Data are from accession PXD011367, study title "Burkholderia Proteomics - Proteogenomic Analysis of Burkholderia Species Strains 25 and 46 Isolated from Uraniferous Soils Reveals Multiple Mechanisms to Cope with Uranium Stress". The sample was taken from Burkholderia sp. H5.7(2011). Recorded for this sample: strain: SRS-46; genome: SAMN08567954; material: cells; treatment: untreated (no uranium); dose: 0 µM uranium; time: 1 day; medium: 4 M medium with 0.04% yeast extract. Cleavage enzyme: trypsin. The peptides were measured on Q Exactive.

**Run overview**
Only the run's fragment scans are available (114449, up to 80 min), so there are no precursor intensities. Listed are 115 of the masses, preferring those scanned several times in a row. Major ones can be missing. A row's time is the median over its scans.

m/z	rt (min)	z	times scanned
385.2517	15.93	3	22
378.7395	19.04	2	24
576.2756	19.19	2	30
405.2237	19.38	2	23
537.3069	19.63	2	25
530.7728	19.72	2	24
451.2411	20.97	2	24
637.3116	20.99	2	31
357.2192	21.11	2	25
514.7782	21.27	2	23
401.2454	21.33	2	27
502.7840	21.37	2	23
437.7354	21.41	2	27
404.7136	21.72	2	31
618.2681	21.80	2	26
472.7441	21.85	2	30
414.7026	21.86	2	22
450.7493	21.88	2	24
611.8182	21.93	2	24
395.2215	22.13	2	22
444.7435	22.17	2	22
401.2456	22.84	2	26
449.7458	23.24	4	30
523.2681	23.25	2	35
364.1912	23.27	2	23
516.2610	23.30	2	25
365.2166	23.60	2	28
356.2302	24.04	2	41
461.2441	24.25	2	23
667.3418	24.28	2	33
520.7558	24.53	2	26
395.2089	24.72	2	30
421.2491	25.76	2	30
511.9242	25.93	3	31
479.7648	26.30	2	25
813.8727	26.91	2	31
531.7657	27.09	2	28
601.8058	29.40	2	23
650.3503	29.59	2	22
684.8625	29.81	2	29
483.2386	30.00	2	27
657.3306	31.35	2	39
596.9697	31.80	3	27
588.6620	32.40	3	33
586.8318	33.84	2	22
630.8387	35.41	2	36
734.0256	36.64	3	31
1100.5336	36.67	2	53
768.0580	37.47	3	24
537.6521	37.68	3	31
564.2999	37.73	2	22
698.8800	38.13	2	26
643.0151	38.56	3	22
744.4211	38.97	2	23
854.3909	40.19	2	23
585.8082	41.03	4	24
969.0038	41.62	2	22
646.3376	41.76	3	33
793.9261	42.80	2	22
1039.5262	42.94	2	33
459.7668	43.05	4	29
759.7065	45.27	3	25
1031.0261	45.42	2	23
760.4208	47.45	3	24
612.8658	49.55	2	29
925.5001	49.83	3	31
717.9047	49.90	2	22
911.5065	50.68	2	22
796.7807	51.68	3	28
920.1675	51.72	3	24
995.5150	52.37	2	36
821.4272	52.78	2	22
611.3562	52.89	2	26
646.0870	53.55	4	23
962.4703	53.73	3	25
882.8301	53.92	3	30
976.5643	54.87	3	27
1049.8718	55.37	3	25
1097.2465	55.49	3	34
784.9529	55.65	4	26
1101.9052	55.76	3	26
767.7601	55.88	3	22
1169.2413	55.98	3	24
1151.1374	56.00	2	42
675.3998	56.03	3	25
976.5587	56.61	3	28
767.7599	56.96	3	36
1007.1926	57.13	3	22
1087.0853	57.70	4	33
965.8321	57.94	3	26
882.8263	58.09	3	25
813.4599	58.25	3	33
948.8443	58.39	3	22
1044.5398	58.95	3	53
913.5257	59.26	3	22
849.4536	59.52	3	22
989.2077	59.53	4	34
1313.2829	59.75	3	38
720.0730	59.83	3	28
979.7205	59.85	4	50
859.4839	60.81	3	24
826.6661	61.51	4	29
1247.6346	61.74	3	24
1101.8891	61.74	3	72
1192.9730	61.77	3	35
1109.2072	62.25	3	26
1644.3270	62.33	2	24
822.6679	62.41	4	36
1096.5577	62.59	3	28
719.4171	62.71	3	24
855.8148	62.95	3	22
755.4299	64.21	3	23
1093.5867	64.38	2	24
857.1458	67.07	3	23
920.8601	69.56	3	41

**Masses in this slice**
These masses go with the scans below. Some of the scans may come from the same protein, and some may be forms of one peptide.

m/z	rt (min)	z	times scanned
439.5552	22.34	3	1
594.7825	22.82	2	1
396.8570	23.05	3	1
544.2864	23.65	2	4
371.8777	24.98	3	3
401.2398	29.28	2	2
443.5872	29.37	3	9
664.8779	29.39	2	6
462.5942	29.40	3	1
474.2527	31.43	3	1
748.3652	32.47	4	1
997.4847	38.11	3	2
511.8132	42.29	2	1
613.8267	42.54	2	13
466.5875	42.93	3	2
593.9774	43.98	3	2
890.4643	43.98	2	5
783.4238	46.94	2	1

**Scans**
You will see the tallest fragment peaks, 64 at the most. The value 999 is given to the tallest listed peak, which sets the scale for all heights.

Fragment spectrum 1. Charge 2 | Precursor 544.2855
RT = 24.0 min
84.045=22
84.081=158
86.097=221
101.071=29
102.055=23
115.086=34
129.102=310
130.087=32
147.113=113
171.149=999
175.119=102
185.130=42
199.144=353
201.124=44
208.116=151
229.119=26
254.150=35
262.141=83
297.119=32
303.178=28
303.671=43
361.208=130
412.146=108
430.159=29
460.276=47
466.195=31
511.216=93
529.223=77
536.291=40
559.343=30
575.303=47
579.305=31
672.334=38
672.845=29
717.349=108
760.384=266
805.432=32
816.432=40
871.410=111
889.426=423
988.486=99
Assigned peaks: 147.113 = y_1; 262.141 = y_2; 361.208 = y_3; 460.276 = y_4; 575.303 = y_5; 760.384 = y_7; 889.426 = y_8; 988.486 = y_9; 199.144 = b_2; 129.102 = y_1-H2O; 130.087 = y_1-NH3; 871.410 = y_8-H2O; 171.149 = a_2; 201.124 = VE-CO internal; 229.119 = VE internal; 430.159 = EGQD internal; 84.045 = E-H2O immonium; 84.081 = K-NH3 immonium; 101.071 = Q immonium; 102.055 = E immonium
Sequence: VVEGQDVVDK [0.99]
From: Peptidyl-prolyl cis-trans isomerase (cyp18, A0AA89CDJ2, Burkholderia cepacia)

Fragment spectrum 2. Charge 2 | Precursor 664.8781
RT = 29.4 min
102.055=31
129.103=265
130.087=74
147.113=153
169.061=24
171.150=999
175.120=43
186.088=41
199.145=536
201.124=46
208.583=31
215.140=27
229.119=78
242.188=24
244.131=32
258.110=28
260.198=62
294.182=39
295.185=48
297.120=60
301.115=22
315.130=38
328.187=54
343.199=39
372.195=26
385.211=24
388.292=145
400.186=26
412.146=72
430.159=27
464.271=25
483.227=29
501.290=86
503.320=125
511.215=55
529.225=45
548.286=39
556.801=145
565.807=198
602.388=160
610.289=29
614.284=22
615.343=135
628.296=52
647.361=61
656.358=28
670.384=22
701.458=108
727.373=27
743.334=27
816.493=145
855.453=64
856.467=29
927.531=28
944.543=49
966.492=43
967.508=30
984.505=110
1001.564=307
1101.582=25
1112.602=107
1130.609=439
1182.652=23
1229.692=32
Relative to scan 1, the neutral mass is about 241.19 Da heavier. Recurring here: that scan's b_2 and y_1. Shifted by that mass: scan 1's y_2 to 503.320 (y_4 here), y_3 to 602.388 (y_5 here), y_4 to 701.458 (y_6 here), y_5 to 816.493 (y_7 here), y_7 to 1001.564 (y_9 here).
Assigned peaks: 147.113 = y_1; 260.198 = y_2; 388.292 = y_3; 503.320 = y_4; 602.388 = y_5; 701.458 = y_6; 816.493 = y_7; 944.543 = y_8; 1001.564 = y_9; 501.290 = y_9++; 1130.609 = y_10; 565.807 = y_10++; 615.343 = y_11++; 199.145 = b_2; 328.187 = b_3; 385.211 = b_4; 628.296 = b_6; 727.373 = b_7; 1182.652 = b_11; 129.103 = y_1-H2O; 130.087 = y_1-NH3; 242.188 = y_2-H2O; 1112.602 = y_10-H2O; 556.801 = y_10-H2O++; 610.289 = b_6-H2O; 171.150 = a_2; 656.358 = precursor-NH3++; 186.088 = GQ internal; 201.124 = VE-CO internal; 229.119 = VE internal; 244.131 = DK internal; 297.120 = EGQ-H2O internal; 301.115 = GQD internal; 315.130 = EGQ internal; 343.199 = VDK internal; 400.186 = GQDV internal; 430.159 = EGQD internal; 102.055 = E immonium
Sequence: VVEGQDVVDKIK [0.99]
From: Peptidyl-prolyl cis-trans isomerase (cyp18, A0AA89CDJ2, Burkholderia cepacia)

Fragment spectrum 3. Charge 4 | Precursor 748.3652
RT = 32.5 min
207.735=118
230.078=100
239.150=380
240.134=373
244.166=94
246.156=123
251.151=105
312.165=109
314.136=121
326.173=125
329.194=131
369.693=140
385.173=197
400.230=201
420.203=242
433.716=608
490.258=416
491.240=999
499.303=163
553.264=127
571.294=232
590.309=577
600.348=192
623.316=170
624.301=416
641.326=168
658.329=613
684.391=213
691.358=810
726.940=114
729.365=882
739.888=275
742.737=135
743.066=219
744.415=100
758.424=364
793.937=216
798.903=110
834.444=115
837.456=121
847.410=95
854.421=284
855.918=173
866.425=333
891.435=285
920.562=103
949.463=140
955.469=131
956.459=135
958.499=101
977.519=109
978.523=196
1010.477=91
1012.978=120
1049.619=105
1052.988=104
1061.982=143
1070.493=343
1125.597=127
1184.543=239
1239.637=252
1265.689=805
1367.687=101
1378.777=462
Assigned peaks: 246.156 = y_2; 955.469 = y_8; 1070.493 = y_9; 1184.543 = y_10; 798.903 = y_14++; 855.918 = y_15++; 891.435 = y_16++; 1012.978 = y_18++; 641.326 = b_6; 369.693 = b_7++; 329.194 = y_3-CH4SO; 400.230 = y_4-CH4SO; 847.410 = y_15-NH3++; 1061.982 = y_19-NH3++; 239.150 = b_2-H2O; 240.134 = b_2-NH3; 553.264 = b_5-NH3; 623.316 = b_6-H2O; 624.301 = b_6-NH3; 312.165 = b_6-H2O++; 834.444 = b_8-NH3; 949.463 = b_9-NH3; 314.136 = PTD internal; 326.173 = PID internal; 385.173 = PTDA internal
Sequence: QKPTDAPIDNEANNGLKNDNYTIAM[Oxidation]AR [0.90]
From: Peptidyl-prolyl cis-trans isomerase (cyp18, A0AA89CDJ2, Burkholderia cepacia)

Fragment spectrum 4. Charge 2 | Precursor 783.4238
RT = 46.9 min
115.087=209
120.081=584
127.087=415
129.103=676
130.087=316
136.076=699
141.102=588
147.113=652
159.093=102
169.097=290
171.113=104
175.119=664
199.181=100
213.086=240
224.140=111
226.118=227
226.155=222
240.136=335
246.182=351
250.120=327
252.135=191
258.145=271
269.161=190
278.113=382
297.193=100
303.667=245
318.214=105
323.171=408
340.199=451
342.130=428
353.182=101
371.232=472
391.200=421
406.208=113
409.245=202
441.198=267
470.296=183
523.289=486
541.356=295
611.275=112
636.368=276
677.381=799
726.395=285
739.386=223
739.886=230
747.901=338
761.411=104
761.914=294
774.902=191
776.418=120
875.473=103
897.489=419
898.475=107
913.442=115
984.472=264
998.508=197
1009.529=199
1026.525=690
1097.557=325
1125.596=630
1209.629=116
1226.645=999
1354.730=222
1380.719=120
Assigned peaks: 147.113 = y_1; 246.182 = y_2; 409.245 = y_3; 523.289 = y_4; 636.368 = y_5; 897.489 = y_7; 1026.525 = y_8; 1125.596 = y_9; 1226.645 = y_10; 747.901 = y_12++; 169.097 = b_2; 340.199 = b_3; 129.103 = y_1-H2O; 130.087 = y_1-NH3; 1380.719 = y_11-NH3; 739.386 = y_12-NH3++; 323.171 = b_3-NH3; 913.442 = b_8-NH3; 141.102 = a_2; 774.902 = precursor-NH3++; 250.120 = NY-CO internal; 269.161 = PK[Carbamyl] internal; 278.113 = NY internal; 391.200 = LNY internal; 120.081 = F immonium; 136.076 = Y immonium; 739.886 = y_12-NH3++ isotope
Sequence: APK[Carbamyl]TVENFLNYVK [0.90]
From: Peptidyl-prolyl cis-trans isomerase (cyp18, A0AA89CDJ2, Burkholderia cepacia)

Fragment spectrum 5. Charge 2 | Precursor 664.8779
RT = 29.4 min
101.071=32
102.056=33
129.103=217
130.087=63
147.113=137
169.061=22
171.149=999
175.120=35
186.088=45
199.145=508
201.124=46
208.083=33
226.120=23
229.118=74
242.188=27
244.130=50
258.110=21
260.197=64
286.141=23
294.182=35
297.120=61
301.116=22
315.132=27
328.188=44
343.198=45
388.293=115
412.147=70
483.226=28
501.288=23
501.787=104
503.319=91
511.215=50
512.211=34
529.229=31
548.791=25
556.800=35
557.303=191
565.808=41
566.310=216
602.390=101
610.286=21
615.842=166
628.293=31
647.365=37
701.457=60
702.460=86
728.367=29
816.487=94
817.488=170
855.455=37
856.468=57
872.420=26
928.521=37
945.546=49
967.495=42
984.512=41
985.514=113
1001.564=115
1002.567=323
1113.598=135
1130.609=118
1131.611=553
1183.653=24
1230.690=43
Same precursor as scan 2 and at about the same time. Shared peaks include that scan's y_4, y_5, y_6, y_7, y_9, y_9++, y_10 and y_10++.
Assigned peaks: 147.113 = y_1; 260.197 = y_2; 388.293 = y_3; 503.319 = y_4; 602.390 = y_5; 701.457 = y_6; 816.487 = y_7; 1001.564 = y_9; 501.288 = y_9++; 1130.609 = y_10; 565.808 = y_10++; 199.145 = b_2; 328.188 = b_3; 628.293 = b_6; 129.103 = y_1-H2O; 130.087 = y_1-NH3; 242.188 = y_2-H2O; 556.800 = y_10-H2O++; 610.286 = b_6-H2O; 171.149 = a_2; 186.088 = GQ internal; 201.124 = VE-CO internal; 229.118 = VE internal; 244.130 = DK internal; 286.141 = VEG internal; 297.120 = EGQ-H2O internal; 301.116 = GQD internal; 315.132 = EGQ internal; 343.198 = VDK internal; 101.071 = Q immonium; 102.056 = E immonium
Sequence: VVEGQDVVDKIK [0.99]
From: Peptidyl-prolyl cis-trans isomerase (cyp18, A0AA89CDJ2, Burkholderia cepacia)

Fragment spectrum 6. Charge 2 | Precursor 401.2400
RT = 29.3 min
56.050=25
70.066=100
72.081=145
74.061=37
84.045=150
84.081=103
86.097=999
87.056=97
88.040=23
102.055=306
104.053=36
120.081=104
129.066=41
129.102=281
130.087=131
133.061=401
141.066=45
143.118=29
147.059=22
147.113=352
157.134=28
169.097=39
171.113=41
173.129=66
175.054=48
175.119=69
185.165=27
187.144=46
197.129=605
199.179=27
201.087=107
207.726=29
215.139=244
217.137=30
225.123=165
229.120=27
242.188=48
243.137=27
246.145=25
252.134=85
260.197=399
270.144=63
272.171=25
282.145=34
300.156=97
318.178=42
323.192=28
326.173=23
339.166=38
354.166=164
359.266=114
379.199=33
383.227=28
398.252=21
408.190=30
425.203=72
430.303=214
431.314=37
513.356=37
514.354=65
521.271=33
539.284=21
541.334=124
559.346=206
Assigned peaks: 147.113 = y_1; 260.197 = y_2; 359.266 = y_3; 430.303 = y_4; 559.346 = y_5; 243.137 = b_2; 129.102 = y_1-H2O; 130.087 = y_1-NH3; 242.188 = y_2-H2O; 541.334 = y_5-H2O; 225.123 = b_2-H2O; 354.166 = b_3-H2O; 425.203 = b_4-H2O; 102.055 = a_1; 215.139 = a_2; 143.118 = AV-CO internal; 171.113 = AV internal; 201.087 = EA internal; 282.145 = EAV-H2O internal; 300.156 = EAV internal; 72.081 = V immonium; 84.045 = E-H2O immonium; 84.081 = K-NH3 immonium; 86.097 = L/I immonium
Sequence: ELEAVLK [0.98]
From: Helix-turn-helix transcriptional regulator (JAO13_35195, A0A8I1ATZ0, Burkholderia cepacia)

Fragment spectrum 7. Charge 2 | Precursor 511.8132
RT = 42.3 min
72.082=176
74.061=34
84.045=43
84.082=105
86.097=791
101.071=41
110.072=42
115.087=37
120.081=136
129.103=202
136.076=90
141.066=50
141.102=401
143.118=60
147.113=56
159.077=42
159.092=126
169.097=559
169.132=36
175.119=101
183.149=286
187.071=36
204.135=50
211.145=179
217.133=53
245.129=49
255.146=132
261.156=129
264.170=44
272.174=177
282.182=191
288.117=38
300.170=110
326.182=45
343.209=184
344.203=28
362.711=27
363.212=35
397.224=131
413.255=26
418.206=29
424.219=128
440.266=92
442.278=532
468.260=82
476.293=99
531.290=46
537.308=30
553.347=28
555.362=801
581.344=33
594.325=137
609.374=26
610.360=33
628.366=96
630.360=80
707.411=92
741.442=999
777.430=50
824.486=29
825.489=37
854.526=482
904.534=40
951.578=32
Assigned peaks: 175.119 = y_1; 272.174 = y_2; 343.209 = y_3; 442.278 = y_4; 555.362 = y_5; 741.442 = y_6; 854.526 = y_7; 951.578 = y_8; 476.293 = y_8++; 169.097 = b_2; 282.182 = b_3; 468.260 = b_4; 581.344 = b_5; 255.146 = y_2-NH3; 326.182 = y_3-NH3; 362.711 = y_6-NH3++; 264.170 = b_3-H2O; 141.102 = a_2; 440.266 = a_4; 553.347 = a_5; 183.149 = PL-CO internal; 211.145 = PL internal; 300.170 = LW internal; 397.224 = PLW internal; 413.255 = LWL internal; 609.374 = PLWLV internal; 72.082 = V immonium; 86.097 = L/I immonium; 159.092 = W immonium
Sequence: APLWLVAPR [0.99]
From: LysR family transcriptional regulator (gltC_5, A0AAE8T3M8, Burkholderia cepacia)

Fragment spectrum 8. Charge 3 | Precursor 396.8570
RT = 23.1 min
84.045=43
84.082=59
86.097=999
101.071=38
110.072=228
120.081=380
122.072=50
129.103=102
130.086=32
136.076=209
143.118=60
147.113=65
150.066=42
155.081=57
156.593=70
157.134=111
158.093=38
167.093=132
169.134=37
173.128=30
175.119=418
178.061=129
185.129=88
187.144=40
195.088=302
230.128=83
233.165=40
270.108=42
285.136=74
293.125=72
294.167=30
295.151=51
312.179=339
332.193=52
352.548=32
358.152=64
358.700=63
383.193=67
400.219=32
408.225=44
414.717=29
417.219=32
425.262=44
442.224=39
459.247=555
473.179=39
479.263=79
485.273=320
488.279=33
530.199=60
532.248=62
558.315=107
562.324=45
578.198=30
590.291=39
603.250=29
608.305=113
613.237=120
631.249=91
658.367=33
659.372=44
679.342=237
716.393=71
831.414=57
Assigned peaks: 175.119 = y_1; 312.179 = y_2; 156.593 = y_2++; 459.247 = y_3; 230.128 = y_3++; 558.315 = y_4; 358.700 = y_6++; 831.414 = y_7; 195.088 = b_2; 358.152 = b_3; 473.179 = b_4; 530.199 = b_5; 631.249 = b_6; 158.093 = y_1-NH3; 294.167 = y_2-H2O; 295.151 = y_2-NH3; 442.224 = y_3-NH3; 613.237 = b_6-H2O; 167.093 = a_2; 603.250 = a_6; 285.136 = FH internal; 110.072 = H immonium; 120.081 = F immonium; 136.076 = Y immonium
Sequence: GHYDGTVFHR [0.99]
From: Peptidyl-prolyl cis-trans isomerase (cyp18, A0AA89CDJ2, Burkholderia cepacia)

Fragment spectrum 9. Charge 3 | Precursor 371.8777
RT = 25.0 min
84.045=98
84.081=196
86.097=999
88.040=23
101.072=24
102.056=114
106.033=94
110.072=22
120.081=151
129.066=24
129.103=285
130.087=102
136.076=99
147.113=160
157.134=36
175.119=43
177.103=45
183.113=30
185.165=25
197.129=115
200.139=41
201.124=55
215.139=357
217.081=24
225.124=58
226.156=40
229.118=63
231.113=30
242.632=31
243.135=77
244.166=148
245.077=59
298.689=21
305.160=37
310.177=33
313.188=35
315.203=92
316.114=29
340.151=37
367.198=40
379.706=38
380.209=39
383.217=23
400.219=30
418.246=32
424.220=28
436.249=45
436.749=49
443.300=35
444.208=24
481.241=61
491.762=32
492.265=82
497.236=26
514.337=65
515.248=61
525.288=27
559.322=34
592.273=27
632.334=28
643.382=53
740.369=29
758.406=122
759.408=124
Assigned peaks: 147.113 = y_1; 244.166 = y_2; 315.203 = y_3; 443.300 = y_4; 643.382 = y_6; 758.406 = y_7; 379.706 = y_7++; 436.249 = y_8++; 243.135 = b_2; 129.103 = y_1-H2O; 130.087 = y_1-NH3; 226.156 = y_2-H2O; 313.188 = y_6-H2O++; 491.762 = y_9-H2O++; 225.124 = b_2-H2O; 215.139 = a_2; 200.139 = KA internal; 201.124 = LD-CO internal; 229.118 = LD internal; 316.114 = DAE internal; 400.219 = AEKA internal; 444.208 = DAEK internal; 84.045 = E-H2O immonium; 84.081 = K-NH3 immonium; 86.097 = L/I immonium; 88.040 = D immonium; 102.056 = E immonium; 436.749 = y_8++ isotope
Sequence: LELDAEKAPK [0.98]
From: a variant or close relative of Peptidyl-prolyl cis-trans isomerase (cyp18, A0AA89CDJ2, Burkholderia cepacia)

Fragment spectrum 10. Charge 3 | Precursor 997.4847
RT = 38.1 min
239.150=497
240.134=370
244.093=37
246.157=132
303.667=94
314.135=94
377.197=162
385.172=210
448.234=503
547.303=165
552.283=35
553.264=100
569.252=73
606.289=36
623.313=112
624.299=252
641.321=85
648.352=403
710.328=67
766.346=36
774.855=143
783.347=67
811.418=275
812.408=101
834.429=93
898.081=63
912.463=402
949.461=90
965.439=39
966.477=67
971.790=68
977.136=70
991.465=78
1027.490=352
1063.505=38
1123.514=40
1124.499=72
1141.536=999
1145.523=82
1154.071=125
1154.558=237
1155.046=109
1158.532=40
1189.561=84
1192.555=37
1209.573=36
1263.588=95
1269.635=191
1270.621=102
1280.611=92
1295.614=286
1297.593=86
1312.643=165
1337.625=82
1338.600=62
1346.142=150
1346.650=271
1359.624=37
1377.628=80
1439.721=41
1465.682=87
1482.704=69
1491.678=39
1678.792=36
Assigned peaks: 246.157 = y_2; 1312.643 = y_11; 641.321 = b_6; 966.477 = b_9; 1209.573 = b_11; 1280.611 = b_12; 1678.792 = b_16; 1295.614 = y_11-NH3; 1465.682 = y_13-NH3; 239.150 = b_2-H2O; 240.134 = b_2-NH3; 552.283 = b_5-H2O; 553.264 = b_5-NH3; 623.313 = b_6-H2O; 624.299 = b_6-NH3; 834.429 = b_8-NH3; 949.461 = b_9-NH3; 1063.505 = b_10-NH3; 1192.555 = b_11-NH3; 1263.588 = b_12-NH3; 1377.628 = b_13-NH3; 1491.678 = b_14-NH3; 774.855 = b_15-NH3++; 991.465 = precursor-H2O+++; 314.135 = PTD internal; 385.172 = PTDA internal; 569.252 = PIDNE internal
Sequence: QKPTDAPIDNEANNGLKNDNYTIAM[Oxidation]AR [0.60]
From: Peptidyl-prolyl cis-trans isomerase (cyp18, A0AA89CDJ2, Burkholderia cepacia), if the peptide is right

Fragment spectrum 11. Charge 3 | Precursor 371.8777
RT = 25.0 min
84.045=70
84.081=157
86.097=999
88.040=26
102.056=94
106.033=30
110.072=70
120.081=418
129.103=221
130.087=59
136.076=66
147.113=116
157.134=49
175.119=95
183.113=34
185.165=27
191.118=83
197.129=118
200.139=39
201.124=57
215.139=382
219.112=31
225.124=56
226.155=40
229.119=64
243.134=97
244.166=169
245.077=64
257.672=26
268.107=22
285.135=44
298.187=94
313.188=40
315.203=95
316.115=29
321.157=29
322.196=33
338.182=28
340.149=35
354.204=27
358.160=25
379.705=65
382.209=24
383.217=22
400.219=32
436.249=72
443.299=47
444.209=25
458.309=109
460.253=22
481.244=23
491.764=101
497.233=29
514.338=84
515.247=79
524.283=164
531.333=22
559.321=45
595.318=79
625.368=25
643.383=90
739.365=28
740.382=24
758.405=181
Same precursor as scan 9 and at about the same time. Recurring here: scan 9's y_1, y_2, y_3, y_4, y_6, y_7, y_7++ and y_8++.
Assigned peaks: 147.113 = y_1; 244.166 = y_2; 315.203 = y_3; 443.299 = y_4; 643.383 = y_6; 322.196 = y_6++; 758.405 = y_7; 379.705 = y_7++; 436.249 = y_8++; 243.134 = b_2; 129.103 = y_1-H2O; 130.087 = y_1-NH3; 226.155 = y_2-H2O; 625.368 = y_6-H2O; 313.188 = y_6-H2O++; 491.764 = y_9-H2O++; 225.124 = b_2-H2O; 215.139 = a_2; 200.139 = KA internal; 201.124 = LD-CO internal; 229.119 = LD internal; 316.115 = DAE internal; 340.149 = ELD-H2O internal; 358.160 = ELD internal; 400.219 = AEKA internal; 444.209 = DAEK internal; 84.045 = E-H2O immonium; 84.081 = K-NH3 immonium; 86.097 = L/I immonium; 88.040 = D immonium; 102.056 = E immonium
Sequence: LELDAEKAPK [0.95]
From: a variant or close relative of Peptidyl-prolyl cis-trans isomerase (cyp18, A0AA89CDJ2, Burkholderia cepacia)

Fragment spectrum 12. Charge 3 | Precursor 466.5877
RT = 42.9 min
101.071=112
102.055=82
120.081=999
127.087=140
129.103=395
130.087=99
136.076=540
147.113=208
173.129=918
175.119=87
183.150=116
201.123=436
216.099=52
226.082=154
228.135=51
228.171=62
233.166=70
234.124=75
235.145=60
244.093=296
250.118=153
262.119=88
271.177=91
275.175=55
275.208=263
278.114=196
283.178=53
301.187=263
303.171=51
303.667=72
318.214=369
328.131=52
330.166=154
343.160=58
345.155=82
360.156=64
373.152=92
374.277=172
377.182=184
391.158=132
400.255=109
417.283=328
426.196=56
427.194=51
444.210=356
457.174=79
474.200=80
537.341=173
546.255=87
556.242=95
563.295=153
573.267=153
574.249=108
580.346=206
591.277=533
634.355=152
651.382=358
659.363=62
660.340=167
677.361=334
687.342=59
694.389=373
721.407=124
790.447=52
Assigned peaks: 147.113 = y_1; 318.214 = y_2; 417.283 = y_3; 580.346 = y_4; 694.389 = y_5; 201.123 = b_2; 330.166 = b_3; 444.210 = b_4; 591.277 = b_5; 129.103 = y_1-H2O; 130.087 = y_1-NH3; 301.187 = y_2-NH3; 400.255 = y_3-NH3; 677.361 = y_5-NH3; 790.447 = y_6-NH3; 426.196 = b_4-H2O; 573.267 = b_5-H2O; 574.249 = b_5-NH3; 687.342 = b_6-NH3; 173.129 = a_2; 216.099 = EN-CO internal; 226.082 = EN-H2O internal; 228.135 = LN internal; 234.124 = NF-CO internal; 244.093 = EN internal; 250.118 = NY-CO internal; 262.119 = NF internal; 271.177 = VK[Carbamyl] internal; 278.114 = NY internal; 343.160 = VEN internal; 377.182 = NYV internal; 102.055 = E immonium; 120.081 = F immonium; 136.076 = Y immonium
Sequence: TVENFLNYVK[Carbamyl]K [0.90]
From: Peptidyl-prolyl cis-trans isomerase (cyp18, A0AA89CDJ2, Burkholderia cepacia)

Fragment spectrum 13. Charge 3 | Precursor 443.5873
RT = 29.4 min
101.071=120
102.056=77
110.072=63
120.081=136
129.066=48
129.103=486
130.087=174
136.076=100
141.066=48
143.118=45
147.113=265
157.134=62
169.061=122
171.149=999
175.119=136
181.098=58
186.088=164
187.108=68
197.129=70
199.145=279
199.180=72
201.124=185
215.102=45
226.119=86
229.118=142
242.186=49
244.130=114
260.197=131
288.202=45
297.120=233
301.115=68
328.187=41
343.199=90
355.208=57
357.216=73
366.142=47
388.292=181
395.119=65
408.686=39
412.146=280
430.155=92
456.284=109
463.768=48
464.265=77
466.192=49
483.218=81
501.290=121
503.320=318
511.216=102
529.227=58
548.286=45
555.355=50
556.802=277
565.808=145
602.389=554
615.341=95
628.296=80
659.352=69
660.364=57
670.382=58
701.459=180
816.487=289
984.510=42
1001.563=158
The same neutral mass as scan 5, at another charge and at about the same time. Recurring here: that scan's y_3, y_4, y_5, y_6, y_7, y_9, y_9++ and y_10++.
Assigned peaks: 147.113 = y_1; 260.197 = y_2; 388.292 = y_3; 503.320 = y_4; 602.389 = y_5; 701.459 = y_6; 816.487 = y_7; 1001.563 = y_9; 501.290 = y_9++; 565.808 = y_10++; 615.341 = y_11++; 199.145 = b_2; 328.187 = b_3; 628.296 = b_6; 129.103 = y_1-H2O; 130.087 = y_1-NH3; 242.186 = y_2-H2O; 463.768 = y_8-H2O++; 464.265 = y_8-NH3++; 556.802 = y_10-H2O++; 171.149 = a_2; 186.088 = GQ internal; 187.108 = DV-CO internal; 201.124 = VE-CO internal; 215.102 = DV internal; 229.118 = VE internal; 244.130 = DK internal; 301.115 = GQD internal; 343.199 = VDK internal; 357.216 = DKI internal; 430.155 = EGQD internal; 456.284 = VDKI internal; 101.071 = Q immonium; 102.056 = E immonium
Sequence: VVEGQDVVDKIK [0.99]
From: Peptidyl-prolyl cis-trans isomerase (cyp18, A0AA89CDJ2, Burkholderia cepacia)

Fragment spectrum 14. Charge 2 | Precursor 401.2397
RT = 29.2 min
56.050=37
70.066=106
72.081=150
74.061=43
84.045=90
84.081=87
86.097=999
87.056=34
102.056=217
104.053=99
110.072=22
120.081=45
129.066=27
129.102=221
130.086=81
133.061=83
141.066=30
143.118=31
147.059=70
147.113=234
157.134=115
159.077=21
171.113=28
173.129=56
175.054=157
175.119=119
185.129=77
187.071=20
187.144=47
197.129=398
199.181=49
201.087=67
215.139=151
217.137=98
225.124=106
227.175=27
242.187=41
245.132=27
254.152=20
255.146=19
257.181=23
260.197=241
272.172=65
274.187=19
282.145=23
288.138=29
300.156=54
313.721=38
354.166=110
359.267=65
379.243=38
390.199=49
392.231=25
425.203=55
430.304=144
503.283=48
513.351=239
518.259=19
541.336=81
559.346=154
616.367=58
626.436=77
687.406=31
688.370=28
Same precursor as scan 6 and at about the same time. Recurring here: that scan's y_1, y_2, y_3, y_4 and y_5.
Assigned peaks: 147.113 = y_1; 260.197 = y_2; 359.267 = y_3; 430.304 = y_4; 559.346 = y_5; 129.102 = y_1-H2O; 130.086 = y_1-NH3; 242.187 = y_2-H2O; 541.336 = y_5-H2O; 225.124 = b_2-H2O; 354.166 = b_3-H2O; 425.203 = b_4-H2O; 102.056 = a_1; 215.139 = a_2; 392.231 = precursor-H2O++; 143.118 = AV-CO internal; 171.113 = AV internal; 201.087 = EA internal; 282.145 = EAV-H2O internal; 300.156 = EAV internal; 72.081 = V immonium; 84.045 = E-H2O immonium; 84.081 = K-NH3 immonium; 86.097 = L/I immonium
Sequence: ELEAVLK [0.99]
From: Helix-turn-helix transcriptional regulator (JAO13_35195, A0A8I1ATZ0, Burkholderia cepacia)

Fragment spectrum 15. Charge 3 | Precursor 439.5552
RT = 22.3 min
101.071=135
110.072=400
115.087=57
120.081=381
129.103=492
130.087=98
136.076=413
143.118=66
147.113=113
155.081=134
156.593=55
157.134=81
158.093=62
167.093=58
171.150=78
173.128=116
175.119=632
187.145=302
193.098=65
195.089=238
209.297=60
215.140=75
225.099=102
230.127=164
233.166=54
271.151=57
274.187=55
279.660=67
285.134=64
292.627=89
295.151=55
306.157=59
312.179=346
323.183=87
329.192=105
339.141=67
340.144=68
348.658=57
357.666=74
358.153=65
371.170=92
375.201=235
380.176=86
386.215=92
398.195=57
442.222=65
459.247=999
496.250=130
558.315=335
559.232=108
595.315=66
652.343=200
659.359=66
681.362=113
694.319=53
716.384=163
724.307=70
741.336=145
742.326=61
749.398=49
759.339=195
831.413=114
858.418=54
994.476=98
Compared with scan 8, the neutral mass is about 128.09 Da heavier. Recurring here: scan 8's y_1, y_2, y_2++, y_3, y_3++, y_4 and y_7. Moved by the same mass: scan 8's b_2 to 323.183 (b_3 here), b_6 to 759.339 (b_7 here).
Assigned peaks: 175.119 = y_1; 312.179 = y_2; 156.593 = y_2++; 459.247 = y_3; 230.127 = y_3++; 558.315 = y_4; 279.660 = y_4++; 659.359 = y_5; 716.384 = y_6; 831.413 = y_7; 994.476 = y_8; 323.183 = b_3; 759.339 = b_7; 380.176 = b_7++; 858.418 = b_8; 158.093 = y_1-NH3; 295.151 = y_2-NH3; 442.222 = y_3-NH3; 271.151 = y_4-NH3++; 306.157 = b_3-NH3; 292.627 = b_5-NH3++; 741.336 = b_7-H2O; 742.326 = b_7-NH3; 371.170 = b_7-H2O++; 167.093 = GH-CO internal; 195.089 = GH internal; 285.134 = FH internal; 358.153 = GHY internal; 110.072 = H immonium; 120.081 = F immonium; 136.076 = Y immonium
Sequence: KGHYDGTVFHR [0.99]
From: Peptidyl-prolyl cis-trans isomerase (cyp18, A0AA89CDJ2, Burkholderia cepacia)

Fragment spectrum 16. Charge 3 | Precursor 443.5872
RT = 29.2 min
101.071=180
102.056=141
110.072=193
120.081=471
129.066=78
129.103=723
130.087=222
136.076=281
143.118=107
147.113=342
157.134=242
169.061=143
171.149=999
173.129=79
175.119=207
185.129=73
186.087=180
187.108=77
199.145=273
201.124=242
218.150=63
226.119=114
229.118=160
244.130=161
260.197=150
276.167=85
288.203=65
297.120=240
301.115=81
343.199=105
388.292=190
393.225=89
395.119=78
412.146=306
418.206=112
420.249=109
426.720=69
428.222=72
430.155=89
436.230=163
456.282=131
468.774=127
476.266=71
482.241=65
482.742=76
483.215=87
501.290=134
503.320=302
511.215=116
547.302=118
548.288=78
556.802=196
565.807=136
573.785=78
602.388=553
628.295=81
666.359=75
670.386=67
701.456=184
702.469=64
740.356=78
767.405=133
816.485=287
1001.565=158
Same precursor as scan 13 and at about the same time. The peaks in common include that scan's y_3, y_4, y_5, y_6, y_7, y_9, y_9++ and y_10++.
Assigned peaks: 147.113 = y_1; 260.197 = y_2; 388.292 = y_3; 503.320 = y_4; 602.388 = y_5; 701.456 = y_6; 816.485 = y_7; 1001.565 = y_9; 501.290 = y_9++; 565.807 = y_10++; 199.145 = b_2; 628.295 = b_6; 129.103 = y_1-H2O; 130.087 = y_1-NH3; 556.802 = y_10-H2O++; 171.149 = a_2; 301.115 = GQD internal; 343.199 = VDK internal; 430.155 = EGQD internal; 456.282 = VDKI internal; 101.071 = Q immonium; 102.056 = E immonium
Sequence: VVEGQDVVDKIK [0.99]
From: Peptidyl-prolyl cis-trans isomerase (cyp18, A0AA89CDJ2, Burkholderia cepacia)

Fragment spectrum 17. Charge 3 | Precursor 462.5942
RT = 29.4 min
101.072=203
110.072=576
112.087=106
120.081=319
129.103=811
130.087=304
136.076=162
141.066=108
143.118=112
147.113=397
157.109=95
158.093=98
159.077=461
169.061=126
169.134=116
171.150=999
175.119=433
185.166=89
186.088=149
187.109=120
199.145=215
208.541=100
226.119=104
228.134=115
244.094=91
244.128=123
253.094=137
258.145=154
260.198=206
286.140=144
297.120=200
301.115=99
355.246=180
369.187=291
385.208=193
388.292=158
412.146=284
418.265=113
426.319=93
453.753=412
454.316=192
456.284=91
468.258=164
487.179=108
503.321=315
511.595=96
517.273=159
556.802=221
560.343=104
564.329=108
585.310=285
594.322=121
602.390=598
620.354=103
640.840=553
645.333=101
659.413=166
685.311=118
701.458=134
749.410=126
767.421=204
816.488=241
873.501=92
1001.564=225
Relative to scan 2, this peptide measures about 57.02 Da heavier. The peaks in common include that scan's y_1, y_2, y_3, y_4, y_5, y_6, y_7 and y_9. Shifted by that mass, divided by the ion's charge: scan 2's b_3 to 385.208, b_6 to 685.311, y_10++ to 594.322.
Assigned peaks: 147.113 = y_1; 260.198 = y_2; 388.292 = y_3; 503.321 = y_4; 602.390 = y_5; 701.458 = y_6; 816.488 = y_7; 1001.564 = y_9; 594.322 = y_10++; 199.145 = b_2; 385.208 = b_3; 685.311 = b_6; 129.103 = y_1-H2O; 130.087 = y_1-NH3; 585.310 = y_10-H2O++; 171.150 = a_2; 301.115 = GQD internal; 456.284 = VDKI internal; 487.179 = E[Carbamidomethyl]GQD internal; 101.072 = Q immonium
Sequence: VVE[Carbamidomethyl]GQDVVDKIK [0.70]
From: Peptidyl-prolyl cis-trans isomerase (cyp18, A0AA89CDJ2, Burkholderia cepacia), if the peptide is right

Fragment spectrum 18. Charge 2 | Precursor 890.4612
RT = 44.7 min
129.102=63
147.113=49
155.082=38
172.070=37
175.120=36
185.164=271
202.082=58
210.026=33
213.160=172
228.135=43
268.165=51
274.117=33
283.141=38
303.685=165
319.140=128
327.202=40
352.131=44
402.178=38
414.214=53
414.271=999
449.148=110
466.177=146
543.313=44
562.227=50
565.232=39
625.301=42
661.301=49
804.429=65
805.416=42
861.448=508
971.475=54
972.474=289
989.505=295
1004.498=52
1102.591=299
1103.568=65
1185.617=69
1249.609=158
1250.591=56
Assigned peaks: 147.113 = y_1; 414.271 = y_4; 543.313 = y_5; 804.429 = y_8; 861.448 = y_9; 989.505 = y_10; 1102.591 = y_11; 1249.609 = y_12; 213.160 = b_2; 327.202 = b_3; 129.102 = y_1-H2O; 972.474 = y_10-NH3; 661.301 = b_6-NH3; 185.164 = a_2; 155.082 = PG internal; 172.070 = NG internal; 228.135 = IN internal; 268.165 = PGL internal; 319.140 = NGF internal; 352.131 = GFM[Oxidation] internal; 466.177 = NGFM[Oxidation] internal
Sequence: VINGFM[Oxidation]IQGGGFEPGLK [0.99]
From: Peptidyl-prolyl cis-trans isomerase (cyp18, A0AA89CDJ2, Burkholderia cepacia)

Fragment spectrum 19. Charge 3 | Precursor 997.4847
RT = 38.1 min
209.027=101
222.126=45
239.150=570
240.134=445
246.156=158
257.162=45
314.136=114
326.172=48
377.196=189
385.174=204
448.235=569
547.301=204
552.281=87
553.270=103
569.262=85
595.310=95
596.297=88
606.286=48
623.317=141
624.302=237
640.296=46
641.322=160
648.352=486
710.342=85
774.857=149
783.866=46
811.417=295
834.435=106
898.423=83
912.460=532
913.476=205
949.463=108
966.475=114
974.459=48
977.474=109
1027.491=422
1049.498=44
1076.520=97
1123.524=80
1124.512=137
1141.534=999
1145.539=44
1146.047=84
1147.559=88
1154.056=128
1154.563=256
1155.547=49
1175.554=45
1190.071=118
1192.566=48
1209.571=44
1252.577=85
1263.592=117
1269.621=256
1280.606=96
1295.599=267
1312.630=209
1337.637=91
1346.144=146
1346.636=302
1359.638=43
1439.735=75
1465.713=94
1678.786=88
Assigned peaks: 246.156 = y_2; 1312.630 = y_11; 1175.554 = y_21++; 257.162 = b_2; 641.322 = b_6; 966.475 = b_9; 1209.571 = b_11; 1280.606 = b_12; 1678.786 = b_16; 1295.599 = y_11-NH3; 1465.713 = y_13-NH3; 239.150 = b_2-H2O; 240.134 = b_2-NH3; 552.281 = b_5-H2O; 623.317 = b_6-H2O; 624.302 = b_6-NH3; 834.435 = b_8-NH3; 949.463 = b_9-NH3; 1263.592 = b_12-NH3; 774.857 = b_15-NH3++; 314.136 = PTD internal; 326.172 = PID internal; 595.310 = PTDAPI internal; 640.296 = PIDNEA internal
Sequence: QKPTDAPIDNEANNGLKNDNYTIAM[Oxidation]AR [0.90]
From: Peptidyl-prolyl cis-trans isomerase (cyp18, A0AA89CDJ2, Burkholderia cepacia)

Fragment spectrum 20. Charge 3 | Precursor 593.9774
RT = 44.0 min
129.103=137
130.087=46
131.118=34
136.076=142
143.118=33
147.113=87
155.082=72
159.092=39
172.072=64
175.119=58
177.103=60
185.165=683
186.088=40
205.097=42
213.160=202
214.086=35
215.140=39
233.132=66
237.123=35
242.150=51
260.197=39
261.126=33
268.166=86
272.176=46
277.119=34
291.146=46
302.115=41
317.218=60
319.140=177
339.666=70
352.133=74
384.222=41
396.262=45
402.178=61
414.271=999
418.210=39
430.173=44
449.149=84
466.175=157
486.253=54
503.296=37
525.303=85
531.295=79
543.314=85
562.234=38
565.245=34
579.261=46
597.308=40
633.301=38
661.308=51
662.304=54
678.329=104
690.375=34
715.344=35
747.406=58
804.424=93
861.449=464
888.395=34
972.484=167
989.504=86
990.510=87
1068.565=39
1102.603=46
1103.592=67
Same neutral mass as scan 18, in a different charge state. Recurring here: that scan's b_2, y_1, y_4, y_5, y_8, y_9 and y_10.
Assigned peaks: 147.113 = y_1; 260.197 = y_2; 317.218 = y_3; 414.271 = y_4; 543.314 = y_5; 690.375 = y_6; 747.406 = y_7; 804.424 = y_8; 861.449 = y_9; 989.504 = y_10; 213.160 = b_2; 384.222 = b_4; 531.295 = b_5; 678.329 = b_6; 129.103 = y_1-H2O; 130.087 = y_1-NH3; 396.262 = y_4-H2O; 525.303 = y_5-H2O; 972.484 = y_10-NH3; 486.253 = y_10-H2O++; 661.308 = b_6-NH3; 185.165 = a_2; 503.296 = a_5; 155.082 = PG internal; 172.072 = NG internal; 177.103 = GF-CO internal; 186.088 = QG internal; 205.097 = GF internal; 233.132 = M[Oxidation]I-CO internal; 242.150 = IQ internal; 261.126 = M[Oxidation]I internal; 268.166 = PGL internal; 277.119 = FE internal; 319.140 = NGF internal; 352.133 = GFM[Oxidation] internal; 466.175 = NGFM[Oxidation] internal; 990.510 = y_10 isotope
Sequence: VINGFM[Oxidation]IQGGGFEPGLK [0.99]
From: Peptidyl-prolyl cis-trans isomerase (cyp18, A0AA89CDJ2, Burkholderia cepacia)

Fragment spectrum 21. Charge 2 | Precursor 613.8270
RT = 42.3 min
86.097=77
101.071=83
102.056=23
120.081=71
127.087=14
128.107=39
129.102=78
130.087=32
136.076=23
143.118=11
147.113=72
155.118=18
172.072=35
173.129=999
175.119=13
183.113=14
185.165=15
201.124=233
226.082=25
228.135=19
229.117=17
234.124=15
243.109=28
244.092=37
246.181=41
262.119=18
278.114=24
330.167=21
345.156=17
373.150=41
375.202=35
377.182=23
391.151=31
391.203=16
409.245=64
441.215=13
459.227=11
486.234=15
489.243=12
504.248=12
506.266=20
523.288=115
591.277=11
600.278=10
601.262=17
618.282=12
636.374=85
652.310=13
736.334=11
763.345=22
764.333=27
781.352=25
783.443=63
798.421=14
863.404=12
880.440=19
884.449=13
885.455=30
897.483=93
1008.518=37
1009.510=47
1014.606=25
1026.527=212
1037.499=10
Relative to scan 12, the neutral mass is about 171.10 Da lighter. The peaks in common include that scan's b_2, b_3, b_5 and y_1. Moved by the same mass: that scan's y_3 to 246.181 (y_2 here), y_4 to 409.245 (y_3 here), y_5 to 523.288 (y_4 here).
Assigned peaks: 147.113 = y_1; 246.181 = y_2; 409.245 = y_3; 523.288 = y_4; 636.374 = y_5; 783.443 = y_6; 897.483 = y_7; 1026.527 = y_8; 201.124 = b_2; 330.167 = b_3; 591.277 = b_5; 129.102 = y_1-H2O; 130.087 = y_1-NH3; 506.266 = y_4-NH3; 1008.518 = y_8-H2O; 1009.510 = y_8-NH3; 183.113 = b_2-H2O; 173.129 = a_2; 226.082 = EN-H2O internal; 228.135 = LN internal; 229.117 = VE internal; 234.124 = NF-CO internal; 244.092 = EN internal; 262.119 = NF internal; 278.114 = NY internal; 375.202 = NFL internal; 377.182 = NYV internal; 489.243 = NFLN internal; 504.248 = ENFL internal; 86.097 = L/I immonium; 102.056 = E immonium; 120.081 = F immonium; 136.076 = Y immonium
Sequence: TVENFLNYVK [0.99]
From: Peptidyl-prolyl cis-trans isomerase (cyp18, A0AA89CDJ2, Burkholderia cepacia)

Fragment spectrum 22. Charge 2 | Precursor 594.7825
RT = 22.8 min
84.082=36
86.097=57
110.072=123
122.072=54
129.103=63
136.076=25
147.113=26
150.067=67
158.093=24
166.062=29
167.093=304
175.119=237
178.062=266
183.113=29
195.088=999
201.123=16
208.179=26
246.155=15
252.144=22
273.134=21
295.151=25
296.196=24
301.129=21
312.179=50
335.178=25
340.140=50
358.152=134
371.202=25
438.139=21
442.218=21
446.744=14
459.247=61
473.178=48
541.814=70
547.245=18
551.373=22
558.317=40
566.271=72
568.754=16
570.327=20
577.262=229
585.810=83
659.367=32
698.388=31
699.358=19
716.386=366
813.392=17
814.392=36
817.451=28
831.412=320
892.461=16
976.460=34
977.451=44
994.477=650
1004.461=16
Same neutral mass as scan 8, in a different charge state and at about the same time. Shared peaks include scan 8's b_2, b_3, b_4, y_1, y_2, y_3, y_4 and y_7.
Assigned peaks: 175.119 = y_1; 312.179 = y_2; 459.247 = y_3; 558.317 = y_4; 659.367 = y_5; 716.386 = y_6; 831.412 = y_7; 994.477 = y_8; 566.271 = y_9++; 195.088 = b_2; 358.152 = b_3; 473.178 = b_4; 158.093 = y_1-NH3; 295.151 = y_2-NH3; 442.218 = y_3-NH3; 699.358 = y_6-NH3; 814.392 = y_7-NH3; 976.460 = y_8-H2O; 977.451 = y_8-NH3; 340.140 = b_3-H2O; 167.093 = a_2; 183.113 = TV-H2O internal; 201.123 = TV internal; 273.134 = HY-CO internal; 301.129 = HY internal; 110.072 = H immonium; 136.076 = Y immonium
Sequence: GHYDGTVFHR [0.99]
From: Peptidyl-prolyl cis-trans isomerase (cyp18, A0AA89CDJ2, Burkholderia cepacia)

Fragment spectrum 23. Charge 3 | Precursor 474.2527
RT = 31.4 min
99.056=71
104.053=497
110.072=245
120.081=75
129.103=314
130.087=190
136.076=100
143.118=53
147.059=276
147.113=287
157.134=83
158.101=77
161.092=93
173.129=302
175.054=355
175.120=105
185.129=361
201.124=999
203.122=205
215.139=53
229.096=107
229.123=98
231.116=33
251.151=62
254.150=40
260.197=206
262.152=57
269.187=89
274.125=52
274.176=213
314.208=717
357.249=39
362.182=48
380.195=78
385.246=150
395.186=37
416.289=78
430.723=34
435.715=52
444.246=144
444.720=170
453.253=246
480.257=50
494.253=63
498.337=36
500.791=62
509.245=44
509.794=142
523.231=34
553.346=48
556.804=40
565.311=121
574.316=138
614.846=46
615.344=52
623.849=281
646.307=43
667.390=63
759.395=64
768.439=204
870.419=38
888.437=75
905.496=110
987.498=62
Assigned peaks: 147.113 = y_1; 260.197 = y_2; 416.289 = y_4; 553.346 = y_5; 667.390 = y_6; 768.439 = y_7; 905.496 = y_8; 453.253 = y_8++; 509.794 = y_9++; 574.316 = y_10++; 623.849 = y_11++; 175.054 = b_1; 274.125 = b_2; 129.103 = y_1-H2O; 130.087 = y_1-NH3; 444.246 = y_8-H2O++; 500.791 = y_9-H2O++; 565.311 = y_10-H2O++; 614.846 = y_11-H2O++; 523.231 = b_9-NH3++; 147.059 = a_1; 251.151 = LH internal; 362.182 = ELH-H2O internal; 380.195 = ELH internal; 104.053 = M immonium; 110.072 = H immonium; 615.344 = y_11-H2O++ isotope
Sequence: [Carbamyl]-MVELHTNHGVIK [0.90]
From: Peptidyl-prolyl cis-trans isomerase (cyp18, A0AA89CDJ2, Burkholderia cepacia)

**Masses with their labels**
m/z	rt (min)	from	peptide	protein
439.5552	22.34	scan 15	KGHYDGTVFHR	cyp18
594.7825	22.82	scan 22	GHYDGTVFHR	cyp18
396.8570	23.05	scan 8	GHYDGTVFHR	cyp18
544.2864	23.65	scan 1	VVEGQDVVDK	cyp18
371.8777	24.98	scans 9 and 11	LELDAEKAPK	a variant or close relative of cyp18
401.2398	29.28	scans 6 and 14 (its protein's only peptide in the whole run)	ELEAVLK	Helix-turn-helix transcriptional regulator (A0A8I1ATZ0) (rests on one peptide)
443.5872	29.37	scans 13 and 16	VVEGQDVVDKIK	cyp18
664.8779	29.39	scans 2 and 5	VVEGQDVVDKIK	cyp18
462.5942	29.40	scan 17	VVE[Carbamidomethyl]GQDVVDKIK (uncertain)	cyp18, if the peptide is right
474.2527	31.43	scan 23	[Carbamyl]-MVELHTNHGVIK	cyp18
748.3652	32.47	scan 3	QKPTDAPIDNEANNGLKNDNYTIAM[Oxidation]AR	cyp18
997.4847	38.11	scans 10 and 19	QKPTDAPIDNEANNGLKNDNYTIAM[Oxidation]AR	cyp18
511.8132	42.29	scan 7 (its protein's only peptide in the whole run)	APLWLVAPR	LysR family transcriptional regulator (A0AAE8T3M8) (rests on one peptide)
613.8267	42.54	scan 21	TVENFLNYVK	cyp18
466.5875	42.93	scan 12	TVENFLNYVK[Carbamyl]K	cyp18
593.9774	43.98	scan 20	VINGFM[Oxidation]IQGGGFEPGLK	cyp18
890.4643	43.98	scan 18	VINGFM[Oxidation]IQGGGFEPGLK	cyp18
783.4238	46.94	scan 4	APK[Carbamyl]TVENFLNYVK	cyp18

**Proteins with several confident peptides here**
- Scans 1, 2, 3, 4, 5, 8, 9, 11, 12, 13, 15, 16, 18, 19, 20, 21, 22 and 23: 11 peptides of Peptidyl-prolyl cis-trans isomerase (cyp18, A0AA89CDJ2, Burkholderia cepacia) or of its close relatives. Scans 10 and 17 may belong here too.